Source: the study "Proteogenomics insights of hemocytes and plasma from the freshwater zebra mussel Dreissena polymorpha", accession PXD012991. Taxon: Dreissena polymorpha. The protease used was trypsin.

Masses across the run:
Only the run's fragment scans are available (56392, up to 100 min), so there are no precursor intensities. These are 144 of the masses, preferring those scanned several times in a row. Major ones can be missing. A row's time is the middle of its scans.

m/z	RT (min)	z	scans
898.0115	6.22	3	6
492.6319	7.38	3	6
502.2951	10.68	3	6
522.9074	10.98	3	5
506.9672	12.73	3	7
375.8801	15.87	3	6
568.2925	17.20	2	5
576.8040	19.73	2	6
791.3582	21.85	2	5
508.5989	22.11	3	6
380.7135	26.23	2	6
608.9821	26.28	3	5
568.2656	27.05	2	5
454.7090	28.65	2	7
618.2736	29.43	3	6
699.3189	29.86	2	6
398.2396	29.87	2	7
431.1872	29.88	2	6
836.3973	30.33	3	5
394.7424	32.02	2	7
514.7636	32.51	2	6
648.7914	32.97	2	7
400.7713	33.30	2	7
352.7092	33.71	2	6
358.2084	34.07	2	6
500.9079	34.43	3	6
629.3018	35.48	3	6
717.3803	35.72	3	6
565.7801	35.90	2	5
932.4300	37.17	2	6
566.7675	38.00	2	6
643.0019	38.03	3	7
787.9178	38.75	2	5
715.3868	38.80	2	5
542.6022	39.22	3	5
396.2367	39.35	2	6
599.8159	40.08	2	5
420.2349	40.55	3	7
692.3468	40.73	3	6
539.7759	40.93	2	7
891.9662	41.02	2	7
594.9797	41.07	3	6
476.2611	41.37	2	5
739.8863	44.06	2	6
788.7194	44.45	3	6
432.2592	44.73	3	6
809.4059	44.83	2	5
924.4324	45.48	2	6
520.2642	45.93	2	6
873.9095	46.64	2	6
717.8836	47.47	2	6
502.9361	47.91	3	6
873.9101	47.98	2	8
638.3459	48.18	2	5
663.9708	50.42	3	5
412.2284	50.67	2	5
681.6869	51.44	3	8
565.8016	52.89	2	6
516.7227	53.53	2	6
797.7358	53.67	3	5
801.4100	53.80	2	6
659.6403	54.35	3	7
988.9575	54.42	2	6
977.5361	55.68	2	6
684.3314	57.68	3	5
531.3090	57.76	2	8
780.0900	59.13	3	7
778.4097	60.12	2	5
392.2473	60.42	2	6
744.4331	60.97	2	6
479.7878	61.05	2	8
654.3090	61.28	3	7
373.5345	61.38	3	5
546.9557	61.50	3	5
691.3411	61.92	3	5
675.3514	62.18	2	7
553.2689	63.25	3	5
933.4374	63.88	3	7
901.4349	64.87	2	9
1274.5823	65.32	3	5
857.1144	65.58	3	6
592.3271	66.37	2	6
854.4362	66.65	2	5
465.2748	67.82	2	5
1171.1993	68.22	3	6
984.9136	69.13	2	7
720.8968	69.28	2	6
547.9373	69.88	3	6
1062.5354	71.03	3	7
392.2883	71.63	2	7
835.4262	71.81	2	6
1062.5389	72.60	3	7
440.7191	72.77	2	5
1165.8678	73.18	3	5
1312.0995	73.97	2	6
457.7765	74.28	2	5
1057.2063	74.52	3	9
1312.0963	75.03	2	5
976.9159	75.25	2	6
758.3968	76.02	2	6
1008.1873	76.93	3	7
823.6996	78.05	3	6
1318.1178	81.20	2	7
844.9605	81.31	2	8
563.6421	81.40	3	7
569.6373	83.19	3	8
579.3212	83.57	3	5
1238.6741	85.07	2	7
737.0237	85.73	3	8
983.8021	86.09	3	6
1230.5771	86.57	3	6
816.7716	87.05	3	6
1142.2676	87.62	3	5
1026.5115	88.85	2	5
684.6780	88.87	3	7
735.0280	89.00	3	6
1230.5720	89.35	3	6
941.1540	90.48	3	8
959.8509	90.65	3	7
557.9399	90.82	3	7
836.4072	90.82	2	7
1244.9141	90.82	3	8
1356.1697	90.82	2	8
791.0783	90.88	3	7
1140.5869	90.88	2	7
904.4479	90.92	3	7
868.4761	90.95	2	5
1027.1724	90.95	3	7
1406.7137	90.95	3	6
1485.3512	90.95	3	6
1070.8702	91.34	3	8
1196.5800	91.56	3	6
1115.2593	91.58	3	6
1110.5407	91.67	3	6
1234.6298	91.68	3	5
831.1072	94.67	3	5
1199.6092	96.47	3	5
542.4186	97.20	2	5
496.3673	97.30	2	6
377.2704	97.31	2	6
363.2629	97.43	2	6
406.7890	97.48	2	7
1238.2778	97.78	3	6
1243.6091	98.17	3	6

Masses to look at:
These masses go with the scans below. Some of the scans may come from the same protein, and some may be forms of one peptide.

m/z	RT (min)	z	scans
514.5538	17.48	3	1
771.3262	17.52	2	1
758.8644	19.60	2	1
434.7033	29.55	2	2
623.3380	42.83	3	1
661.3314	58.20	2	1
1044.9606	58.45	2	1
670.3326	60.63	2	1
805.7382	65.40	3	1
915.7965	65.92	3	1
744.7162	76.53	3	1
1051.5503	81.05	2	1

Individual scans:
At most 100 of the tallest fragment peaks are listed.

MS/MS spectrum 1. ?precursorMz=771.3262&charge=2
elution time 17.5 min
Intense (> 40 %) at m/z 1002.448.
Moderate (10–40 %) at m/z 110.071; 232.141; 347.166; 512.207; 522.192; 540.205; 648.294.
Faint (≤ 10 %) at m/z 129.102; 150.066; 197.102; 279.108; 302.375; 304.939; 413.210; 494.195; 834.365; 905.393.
Interpretation: GEESHPAADVSDDGR
How sure: good, 90%
From: Class II aldolase/adducin N-terminal domain-containing protein (DPMN_165753, A0A9D4ITJ5)
What each peak is: 232.141 [y2]; 347.166 [y3]; 648.294 [y6]; 834.365 [y8]; 905.393 [y9]; 1002.448 [y10]; 540.205 [b5]; 522.192 [b5-H2O]; 512.207 [a5]; 110.071 [imm. H]

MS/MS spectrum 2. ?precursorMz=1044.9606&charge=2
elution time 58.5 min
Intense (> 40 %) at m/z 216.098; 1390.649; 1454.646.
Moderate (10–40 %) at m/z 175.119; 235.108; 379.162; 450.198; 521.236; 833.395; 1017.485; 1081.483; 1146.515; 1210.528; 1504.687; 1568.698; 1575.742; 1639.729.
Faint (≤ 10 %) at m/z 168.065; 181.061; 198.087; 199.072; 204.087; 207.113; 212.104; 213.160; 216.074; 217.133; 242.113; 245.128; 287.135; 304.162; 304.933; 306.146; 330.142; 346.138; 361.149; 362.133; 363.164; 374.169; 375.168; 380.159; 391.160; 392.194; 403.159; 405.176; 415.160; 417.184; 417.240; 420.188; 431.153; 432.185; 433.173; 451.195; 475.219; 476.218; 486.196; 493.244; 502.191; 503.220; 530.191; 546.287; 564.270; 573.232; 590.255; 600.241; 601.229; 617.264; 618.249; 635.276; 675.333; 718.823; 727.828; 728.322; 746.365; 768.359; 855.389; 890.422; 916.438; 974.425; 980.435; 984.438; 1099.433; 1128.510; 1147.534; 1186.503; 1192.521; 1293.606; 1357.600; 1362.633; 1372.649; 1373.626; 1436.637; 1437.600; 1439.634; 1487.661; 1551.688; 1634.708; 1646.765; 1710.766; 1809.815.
Interpretation: SQYAANPFETM(+15.99)SAEEIER
How sure: firm, 99%
From: Class II aldolase/adducin N-terminal domain-containing protein (DPMN_165753, A0A9D4ITJ5)
What each peak is: 175.119 [y1]; 304.162 [y2]; 546.287 [y4]; 675.333 [y5]; 746.365 [y6]; 833.395 [y7]; 980.435 [y8]; 1081.483 [y9]; 1210.528 [y10]; 1357.600 [y11]; 1454.646 [y12]; 727.828 [y12²⁺]; 1568.698 [y13]; 1639.729 [y14]; 1710.766 [y15]; 216.098 [b2]; 379.162 [b3]; 450.198 [b4]; 521.236 [b5]; 635.276 [b6]; 287.135 [y2-NH3]; 916.438 [y8-CH4SO]; 1017.485 [y9-CH4SO]; 1192.521 [y10-H2O]; 1390.649 [y12-CH4SO]; 1436.637 [y12-H2O]; 718.823 [y12-H2O²⁺]; 1504.687 [y13-CH4SO]; 1646.765 [y15-CH4SO]; 198.087 [b2-H2O]; 199.072 [b2-NH3]; 361.149 [b3-H2O]; 362.133 [b3-NH3]; 432.185 [b4-H2O]; 433.173 [b4-NH3]; 503.220 [b5-H2O]; 617.264 [b6-H2O]; 618.249 [b6-NH3]; 493.244 [a5]; 207.113 [int. YA-CO]; 212.104 [int. NP]; 217.133 [int. PF-CO]; 235.108 [int. YA]; 245.128 [int. PF]; 306.146 [int. YAA]; 363.164 [int. QYA]; 374.169 [int. PFE]; 420.188 [int. YAAN]; 475.219 [int. PFET]

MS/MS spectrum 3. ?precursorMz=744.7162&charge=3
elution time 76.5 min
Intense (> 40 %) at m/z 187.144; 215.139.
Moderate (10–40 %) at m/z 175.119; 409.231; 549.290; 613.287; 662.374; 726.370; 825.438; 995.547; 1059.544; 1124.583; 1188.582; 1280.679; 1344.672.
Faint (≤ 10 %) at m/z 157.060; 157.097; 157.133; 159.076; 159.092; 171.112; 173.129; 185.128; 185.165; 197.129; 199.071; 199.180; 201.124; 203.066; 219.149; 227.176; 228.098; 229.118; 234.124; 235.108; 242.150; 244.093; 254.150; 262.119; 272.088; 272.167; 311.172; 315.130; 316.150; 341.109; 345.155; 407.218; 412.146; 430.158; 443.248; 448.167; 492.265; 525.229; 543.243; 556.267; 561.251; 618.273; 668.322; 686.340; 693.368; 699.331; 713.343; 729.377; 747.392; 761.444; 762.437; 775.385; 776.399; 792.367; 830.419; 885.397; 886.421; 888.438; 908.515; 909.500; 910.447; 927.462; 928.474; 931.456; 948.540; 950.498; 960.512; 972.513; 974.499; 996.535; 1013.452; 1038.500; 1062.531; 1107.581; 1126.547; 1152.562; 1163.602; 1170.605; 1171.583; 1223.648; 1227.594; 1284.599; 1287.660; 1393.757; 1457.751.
Interpretation: TLIDSSSALGVESFVIGM(+15.99)PHR
How sure: firm, 99%
From: oxoglutarate dehydrogenase (succinyl-transferring) (DPMN_024570, A0A9D4LPE3)
What each peak is: 175.119 [y1]; 409.231 [y3]; 556.267 [y4]; 613.287 [y5]; 726.370 [y6]; 825.438 [y7]; 972.513 [y8]; 1059.544 [y9]; 1188.582 [y10]; 1287.660 [y11]; 1344.672 [y12]; 1457.751 [y13]; 729.377 [y13²⁺]; 215.139 [b2]; 443.248 [b4]; 775.385 [b8]; 492.265 [y4-CH4SO]; 549.290 [y5-CH4SO]; 662.374 [y6-CH4SO]; 761.444 [y7-CH4SO]; 908.515 [y8-CH4SO]; 995.547 [y9-CH4SO]; 1124.583 [y10-CH4SO]; 1223.648 [y11-CH4SO]; 1280.679 [y12-CH4SO]; 1393.757 [y13-CH4SO]; 197.129 [b2-H2O]; 686.340 [b7-H2O]; 187.144 [a2]; 747.392 [a8]; 157.097 [int. GV]; 157.133 [int. AL-CO]; 159.076 [int. SA]; 171.112 [int. LG]; 185.128 [int. AL]; 199.180 [int. LI-CO]; 201.124 [int. ID-CO]; 203.066 [int. DS]; 227.176 [int. LI]; 229.118 [int. ID]; 235.108 [int. SF]; 242.150 [int. ALG]; 316.150 [int. IDS]

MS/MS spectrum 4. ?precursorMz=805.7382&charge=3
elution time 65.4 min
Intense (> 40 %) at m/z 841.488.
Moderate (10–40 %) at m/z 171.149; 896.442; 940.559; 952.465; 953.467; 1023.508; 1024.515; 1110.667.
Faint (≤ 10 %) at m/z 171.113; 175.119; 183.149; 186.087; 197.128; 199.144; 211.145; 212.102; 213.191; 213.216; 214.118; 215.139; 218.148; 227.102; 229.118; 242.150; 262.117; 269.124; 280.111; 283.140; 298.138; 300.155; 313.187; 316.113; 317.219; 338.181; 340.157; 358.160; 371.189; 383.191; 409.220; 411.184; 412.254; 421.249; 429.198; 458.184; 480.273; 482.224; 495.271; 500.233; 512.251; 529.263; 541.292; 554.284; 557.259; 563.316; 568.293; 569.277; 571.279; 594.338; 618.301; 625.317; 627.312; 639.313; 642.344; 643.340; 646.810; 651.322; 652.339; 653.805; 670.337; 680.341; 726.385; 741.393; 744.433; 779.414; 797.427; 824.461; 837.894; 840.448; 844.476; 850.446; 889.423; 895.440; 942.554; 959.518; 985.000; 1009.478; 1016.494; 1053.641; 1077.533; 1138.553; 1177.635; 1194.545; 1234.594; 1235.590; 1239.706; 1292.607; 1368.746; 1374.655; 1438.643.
Interpretation: VVNAPIFHVNADDPEAVM(+15.99)YVAK
How sure: firm, 99%
From: oxoglutarate dehydrogenase (succinyl-transferring) (DPMN_024570, A0A9D4LPE3)
What each peak is: 218.148 [y2]; 317.219 [y3]; 480.273 [y4]; 627.312 [y5]; 726.385 [y6]; 797.427 [y7]; 1023.508 [y9]; 1138.553 [y10]; 1438.643 [y13]; 837.894 [y15²⁺]; 1016.494 [y18²⁺]; 199.144 [b2]; 313.187 [b3]; 563.316 [y5-CH4SO]; 959.518 [y9-CH4SO]; 653.805 [y12-H2O²⁺]; 1374.655 [b13-H2O]; 171.149 [a2]; 1024.515 [y9+i]

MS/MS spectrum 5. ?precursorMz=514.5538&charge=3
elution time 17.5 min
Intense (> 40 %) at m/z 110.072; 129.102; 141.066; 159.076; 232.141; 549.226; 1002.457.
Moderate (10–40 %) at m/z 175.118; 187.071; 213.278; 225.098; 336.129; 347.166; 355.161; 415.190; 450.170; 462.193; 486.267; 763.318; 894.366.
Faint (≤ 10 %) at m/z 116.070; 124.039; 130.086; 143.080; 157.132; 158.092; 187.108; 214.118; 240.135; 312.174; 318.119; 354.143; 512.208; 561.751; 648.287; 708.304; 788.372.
The same neutral mass as scan 1, in a different charge state and at about the same time. Shared peaks include that scan's y2, y3, y6 and y10.
Interpretation: GEESHPAADVSDDGR
How sure: firm, 99%
From: Class II aldolase/adducin N-terminal domain-containing protein (DPMN_165753, A0A9D4ITJ5)
What each peak is: 175.118 [y1]; 232.141 [y2]; 347.166 [y3]; 462.193 [y4]; 549.226 [y5]; 648.287 [y6]; 763.318 [y7]; 1002.457 [y10]; 187.071 [b2]; 708.304 [b7]; 894.366 [b9]; 158.092 [y1-NH3]; 561.751 [y11-NH3²⁺]; 159.076 [a2]; 143.080 [int. AA]; 187.108 [int. VS]; 225.098 [int. SH]; 240.135 [int. PAA]; 336.129 [int. ESH-H2O]; 354.143 [int. ESH]; 355.161 [int. PAAD]; 110.072 [imm. H]

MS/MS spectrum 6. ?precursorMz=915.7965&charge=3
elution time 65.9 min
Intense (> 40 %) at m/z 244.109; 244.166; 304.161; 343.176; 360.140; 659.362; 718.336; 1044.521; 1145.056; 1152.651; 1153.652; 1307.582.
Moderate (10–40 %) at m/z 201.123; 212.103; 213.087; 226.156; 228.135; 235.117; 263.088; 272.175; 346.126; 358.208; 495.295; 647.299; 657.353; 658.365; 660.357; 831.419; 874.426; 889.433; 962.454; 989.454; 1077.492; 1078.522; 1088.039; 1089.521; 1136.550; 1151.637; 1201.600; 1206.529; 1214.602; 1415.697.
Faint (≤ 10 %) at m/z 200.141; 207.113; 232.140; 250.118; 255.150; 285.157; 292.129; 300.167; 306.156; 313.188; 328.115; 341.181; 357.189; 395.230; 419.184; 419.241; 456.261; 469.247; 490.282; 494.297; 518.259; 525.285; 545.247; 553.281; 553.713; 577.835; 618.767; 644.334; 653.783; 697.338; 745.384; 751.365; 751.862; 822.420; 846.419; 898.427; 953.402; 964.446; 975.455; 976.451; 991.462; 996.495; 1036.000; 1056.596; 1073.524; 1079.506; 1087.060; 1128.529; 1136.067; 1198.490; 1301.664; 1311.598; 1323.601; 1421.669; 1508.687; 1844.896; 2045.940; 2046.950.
Interpretation: VGWLNSPNVYIRQEVDETGTQNPK picked at isotope +1
How sure: firm, 99%
From: Class II aldolase/adducin N-terminal domain-containing protein (DPMN_165753, A0A9D4ITJ5)
What each peak is: 244.166 [y2]; 358.208 [y3]; 644.334 [y6]; 745.384 [y7]; 874.426 [y8]; 989.454 [y9]; 751.365 [y13²⁺]; 889.433 [y15²⁺]; 1044.521 [y18²⁺]; 1088.039 [y19²⁺]; 1145.056 [y20²⁺]; 1201.600 [y21²⁺]; 343.176 [b3]; 456.261 [b4]; 226.156 [y2-H2O]; 341.181 [y3-NH3]; 285.157 [y5-H2O²⁺]; 1036.000 [y18-NH3²⁺]; 1136.550 [y20-NH3²⁺]; 553.281 [b5-NH3]; 328.115 [int. DET-H2O]; 346.126 [int. DET]; 357.189 [int. GWL]; 751.862 [y13²⁺+i]

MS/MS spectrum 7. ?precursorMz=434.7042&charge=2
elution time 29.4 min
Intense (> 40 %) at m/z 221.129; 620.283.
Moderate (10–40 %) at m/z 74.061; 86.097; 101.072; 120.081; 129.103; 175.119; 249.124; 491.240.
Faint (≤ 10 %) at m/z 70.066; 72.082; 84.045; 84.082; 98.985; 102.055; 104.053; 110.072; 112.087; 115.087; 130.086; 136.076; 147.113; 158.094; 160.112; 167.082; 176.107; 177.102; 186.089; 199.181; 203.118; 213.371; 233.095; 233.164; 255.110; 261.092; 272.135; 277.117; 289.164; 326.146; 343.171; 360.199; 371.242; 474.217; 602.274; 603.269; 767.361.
Interpretation: TFEMANR
How sure: firm, 99%
From: Class II aldolase/adducin N-terminal domain-containing protein (DPMN_165753, A0A9D4ITJ5)
What each peak is: 175.119 [y1]; 289.164 [y2]; 360.199 [y3]; 491.240 [y4]; 620.283 [y5]; 249.124 [b2]; 158.094 [y1-NH3]; 272.135 [y2-NH3]; 343.171 [y3-NH3]; 474.217 [y4-NH3]; 602.274 [y5-H2O]; 74.061 [a1]; 221.129 [a2]; 186.089 [int. AN]; 233.095 [int. EM-CO]; 261.092 [int. EM]; 277.117 [int. FE]; 84.045 [imm. E-H2O]; 102.055 [imm. E]; 104.053 [imm. M]; 112.087 [imm. R-NH3]; 120.081 [imm. F]

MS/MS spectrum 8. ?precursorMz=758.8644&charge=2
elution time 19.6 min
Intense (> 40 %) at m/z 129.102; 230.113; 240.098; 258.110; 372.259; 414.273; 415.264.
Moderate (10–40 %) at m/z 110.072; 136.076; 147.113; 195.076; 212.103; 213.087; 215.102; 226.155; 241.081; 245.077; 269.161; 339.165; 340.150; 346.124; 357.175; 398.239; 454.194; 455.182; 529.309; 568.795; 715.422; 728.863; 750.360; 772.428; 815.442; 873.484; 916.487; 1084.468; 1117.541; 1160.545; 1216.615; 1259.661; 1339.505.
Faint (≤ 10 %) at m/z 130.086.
Interpretation: QEVDETGTQNPK(+43.01)K
How sure: good, 90%
From: Class II aldolase/adducin N-terminal domain-containing protein (DPMN_165753, A0A9D4ITJ5)
What each peak is: 147.113 [y1]; 415.264 [y3]; 529.309 [y4]; 815.442 [y7]; 916.487 [y8]; 1160.545 [y10]; 258.110 [b2]; 357.175 [b3]; 129.102 [y1-H2O]; 130.086 [y1-NH3]; 398.239 [y3-NH3]; 240.098 [b2-H2O]; 241.081 [b2-NH3]; 339.165 [b3-H2O]; 340.150 [b3-NH3]; 454.194 [b4-H2O]; 455.182 [b4-NH3]; 1084.468 [b10-H2O]; 230.113 [a2]; 750.360 [parent-NH3²⁺]; 212.103 [int. NP]; 215.102 [int. VD]; 245.077 [int. DE]; 269.161 [int. PK(+43.01)]; 346.124 [int. DET]

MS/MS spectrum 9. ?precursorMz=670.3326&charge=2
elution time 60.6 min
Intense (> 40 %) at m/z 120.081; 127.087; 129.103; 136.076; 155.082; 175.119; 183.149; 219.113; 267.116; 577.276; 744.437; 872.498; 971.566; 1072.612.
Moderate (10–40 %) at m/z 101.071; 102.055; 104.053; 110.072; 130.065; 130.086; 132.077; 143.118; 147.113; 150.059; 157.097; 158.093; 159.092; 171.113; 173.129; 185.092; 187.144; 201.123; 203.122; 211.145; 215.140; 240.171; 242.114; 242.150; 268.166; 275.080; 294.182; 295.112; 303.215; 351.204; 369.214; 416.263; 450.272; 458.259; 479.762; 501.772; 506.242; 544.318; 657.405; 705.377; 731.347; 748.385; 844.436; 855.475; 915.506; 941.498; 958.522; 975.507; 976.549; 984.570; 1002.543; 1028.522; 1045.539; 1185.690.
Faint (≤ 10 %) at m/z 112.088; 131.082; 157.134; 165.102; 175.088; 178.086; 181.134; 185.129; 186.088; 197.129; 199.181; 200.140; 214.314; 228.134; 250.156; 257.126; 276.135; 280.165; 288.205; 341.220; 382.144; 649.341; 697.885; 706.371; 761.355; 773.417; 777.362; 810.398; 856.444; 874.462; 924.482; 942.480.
Interpretation: YMSPIK(+43.01)AAMER
How sure: good, 90%
From: Class II aldolase/adducin N-terminal domain-containing protein (DPMN_165753, A0A9D4ITJ5)
What each peak is: 175.119 [y1]; 506.242 [y4]; 577.276 [y5]; 748.385 [y6]; 958.522 [y8]; 479.762 [y8²⁺]; 1045.539 [y9]; 295.112 [b2]; 382.144 [b3]; 158.093 [y1-NH3]; 731.347 [y6-NH3]; 844.436 [y7-NH3]; 941.498 [y8-NH3]; 1028.522 [y9-NH3]; 267.116 [a2]; 102.055 [imm. E]; 104.053 [imm. M]; 112.088 [imm. R-NH3]; 136.076 [imm. Y]

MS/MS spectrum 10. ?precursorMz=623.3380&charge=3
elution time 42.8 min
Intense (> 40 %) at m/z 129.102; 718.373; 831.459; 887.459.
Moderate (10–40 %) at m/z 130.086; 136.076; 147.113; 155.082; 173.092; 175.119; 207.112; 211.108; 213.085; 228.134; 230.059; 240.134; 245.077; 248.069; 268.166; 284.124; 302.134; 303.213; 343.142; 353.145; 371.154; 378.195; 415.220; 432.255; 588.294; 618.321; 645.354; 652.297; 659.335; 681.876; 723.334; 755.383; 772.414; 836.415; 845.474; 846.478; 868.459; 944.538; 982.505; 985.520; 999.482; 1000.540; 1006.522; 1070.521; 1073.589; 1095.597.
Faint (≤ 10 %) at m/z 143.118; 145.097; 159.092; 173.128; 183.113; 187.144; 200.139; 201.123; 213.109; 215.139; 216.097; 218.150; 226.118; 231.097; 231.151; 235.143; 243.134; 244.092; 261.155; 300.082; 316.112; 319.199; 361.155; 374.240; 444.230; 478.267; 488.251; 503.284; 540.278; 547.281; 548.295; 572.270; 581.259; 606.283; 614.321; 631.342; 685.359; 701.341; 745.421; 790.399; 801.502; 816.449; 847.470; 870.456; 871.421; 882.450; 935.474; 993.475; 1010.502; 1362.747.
Interpretation: KFETPGILNIHADEKR
How sure: firm, 99%
From: oxoglutarate dehydrogenase (succinyl-transferring) (DPMN_024570, A0A9D4LPE3)
What each peak is: 175.119 [y1]; 303.213 [y2]; 432.255 [y3]; 547.281 [y4]; 618.321 [y5]; 755.383 [y6]; 378.195 [y6²⁺]; 868.459 [y7]; 982.505 [y8]; 1095.597 [y9]; 548.295 [y9²⁺]; 1362.747 [y12]; 681.876 [y12²⁺]; 870.456 [y15²⁺]; 1000.540 [b9]; 488.251 [b4-H2O]
Probably co-isolated: VQDEAEKAYIAAM(+15.99)DTAK/3 at m/z 623.97, with 147.113 [y1]; 218.150 [y2]; 228.134 [b2]; 319.199 [y3]; 581.259 [y5]; 652.297 [y6]; 723.334 [y7]; 836.415 [y8]; 999.482 [y9]; 1070.521 [y10]

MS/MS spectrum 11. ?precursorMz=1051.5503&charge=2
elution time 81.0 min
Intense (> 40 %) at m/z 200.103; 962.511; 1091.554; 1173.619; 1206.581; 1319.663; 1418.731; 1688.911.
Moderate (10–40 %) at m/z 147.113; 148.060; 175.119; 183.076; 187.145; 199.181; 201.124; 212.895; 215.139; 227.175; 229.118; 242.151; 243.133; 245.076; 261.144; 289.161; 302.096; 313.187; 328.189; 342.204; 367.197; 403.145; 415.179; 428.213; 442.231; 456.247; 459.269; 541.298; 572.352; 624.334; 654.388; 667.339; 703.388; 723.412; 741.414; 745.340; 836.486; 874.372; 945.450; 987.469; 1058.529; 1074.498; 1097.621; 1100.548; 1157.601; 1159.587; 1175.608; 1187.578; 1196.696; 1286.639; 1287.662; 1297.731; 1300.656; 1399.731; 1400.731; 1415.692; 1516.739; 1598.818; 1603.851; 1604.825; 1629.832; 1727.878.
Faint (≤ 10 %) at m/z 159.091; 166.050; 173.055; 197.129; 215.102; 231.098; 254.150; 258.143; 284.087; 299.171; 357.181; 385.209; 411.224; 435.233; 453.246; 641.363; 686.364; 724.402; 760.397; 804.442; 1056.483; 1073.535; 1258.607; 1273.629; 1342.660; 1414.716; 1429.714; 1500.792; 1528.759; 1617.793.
Interpretation: unknown

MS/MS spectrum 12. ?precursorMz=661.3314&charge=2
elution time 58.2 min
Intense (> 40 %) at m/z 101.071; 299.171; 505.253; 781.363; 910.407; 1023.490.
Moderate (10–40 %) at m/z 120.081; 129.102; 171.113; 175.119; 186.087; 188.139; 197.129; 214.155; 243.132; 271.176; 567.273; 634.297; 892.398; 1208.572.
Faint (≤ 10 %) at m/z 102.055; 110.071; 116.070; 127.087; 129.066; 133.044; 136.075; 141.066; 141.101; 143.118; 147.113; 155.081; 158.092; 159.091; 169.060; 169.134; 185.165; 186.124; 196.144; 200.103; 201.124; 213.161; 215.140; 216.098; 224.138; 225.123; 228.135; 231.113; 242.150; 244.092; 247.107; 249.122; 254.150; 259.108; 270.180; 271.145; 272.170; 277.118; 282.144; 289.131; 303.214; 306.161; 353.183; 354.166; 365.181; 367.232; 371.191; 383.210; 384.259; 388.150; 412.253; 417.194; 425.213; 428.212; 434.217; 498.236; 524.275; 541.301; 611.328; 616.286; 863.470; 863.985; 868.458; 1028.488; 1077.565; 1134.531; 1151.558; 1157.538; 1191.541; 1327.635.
Interpretation: IGQLEFEAQMR
How sure: firm, 99%
From: Class II aldolase/adducin N-terminal domain-containing protein (DPMN_165753, A0A9D4ITJ5)
What each peak is: 175.119 [y1]; 306.161 [y2]; 434.217 [y3]; 505.253 [y4]; 634.297 [y5]; 781.363 [y6]; 910.407 [y7]; 1023.490 [y8]; 1151.558 [y9]; 1208.572 [y10]; 171.113 [b2]; 299.171 [b3]; 412.253 [b4]; 541.301 [b5]; 158.092 [y1-NH3]; 289.131 [y2-NH3]; 417.194 [y3-NH3]; 616.286 [y5-H2O]; 892.398 [y7-H2O]; 1134.531 [y9-NH3]; 567.273 [y9-H2O²⁺]; 1191.541 [y10-NH3]; 282.144 [b3-NH3]; 524.275 [b5-NH3]; 143.118 [a2]; 271.176 [a3]; 384.259 [a4]; 186.087 [int. GQ]; 200.103 [int. AQ]; 214.155 [int. QL-CO]; 215.140 [int. LE-CO]; 225.123 [int. LE-H2O]; 242.150 [int. QL]; 243.132 [int. LE]; 249.122 [int. EF-CO]; 259.108 [int. EF-H2O]; 277.118 [int. EF]; 353.183 [int. QLE-H2O]; 371.191 [int. QLE]; 428.212 [int. GQLE]; 101.071 [imm. Q]; 102.055 [imm. E]; 120.081 [imm. F]

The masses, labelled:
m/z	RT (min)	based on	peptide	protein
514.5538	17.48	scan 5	GEESHPAADVSDDGR	Class II aldolase/adducin N-terminal domain-containing protein (A0A9D4ITJ5)
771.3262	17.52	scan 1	GEESHPAADVSDDGR	Class II aldolase/adducin N-terminal domain-containing protein (A0A9D4ITJ5)
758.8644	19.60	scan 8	QEVDETGTQNPK(+43.01)K	Class II aldolase/adducin N-terminal domain-containing protein (A0A9D4ITJ5)
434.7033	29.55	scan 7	TFEMANR	Class II aldolase/adducin N-terminal domain-containing protein (A0A9D4ITJ5)
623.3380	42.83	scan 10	KFETPGILNIHADEKR	oxoglutarate dehydrogenase (succinyl-transferring) (A0A9D4LPE3)
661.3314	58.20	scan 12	IGQLEFEAQMR	Class II aldolase/adducin N-terminal domain-containing protein (A0A9D4ITJ5)
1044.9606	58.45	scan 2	SQYAANPFETM(+15.99)SAEEIER	Class II aldolase/adducin N-terminal domain-containing protein (A0A9D4ITJ5)
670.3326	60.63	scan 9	YMSPIK(+43.01)AAMER	Class II aldolase/adducin N-terminal domain-containing protein (A0A9D4ITJ5)
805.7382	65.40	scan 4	VVNAPIFHVNADDPEAVM(+15.99)YVAK	oxoglutarate dehydrogenase (succinyl-transferring) (A0A9D4LPE3)
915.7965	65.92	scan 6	VGWLNSPNVYIRQEVDETGTQNPK picked at isotope +1	Class II aldolase/adducin N-terminal domain-containing protein (A0A9D4ITJ5)
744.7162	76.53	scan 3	TLIDSSSALGVESFVIGM(+15.99)PHR	oxoglutarate dehydrogenase (succinyl-transferring) (A0A9D4LPE3)
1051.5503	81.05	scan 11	unassigned	-

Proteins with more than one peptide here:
- Scans 1, 2, 5, 6, 7, 8, 9 and 12: 7 peptides of Class II aldolase/adducin N-terminal domain-containing protein (DPMN_165753, A0A9D4ITJ5). These scans cover residues 180-186, 200-210, 263-273, 280-304, 420-437 and 481-495 of its 685 residues.
- Scans 3, 4 and 10: 3 peptides of oxoglutarate dehydrogenase (succinyl-transferring) (DPMN_024570, A0A9D4LPE3). These scans cover residues 94-109, 149-169 and 324-345 of its 420 residues.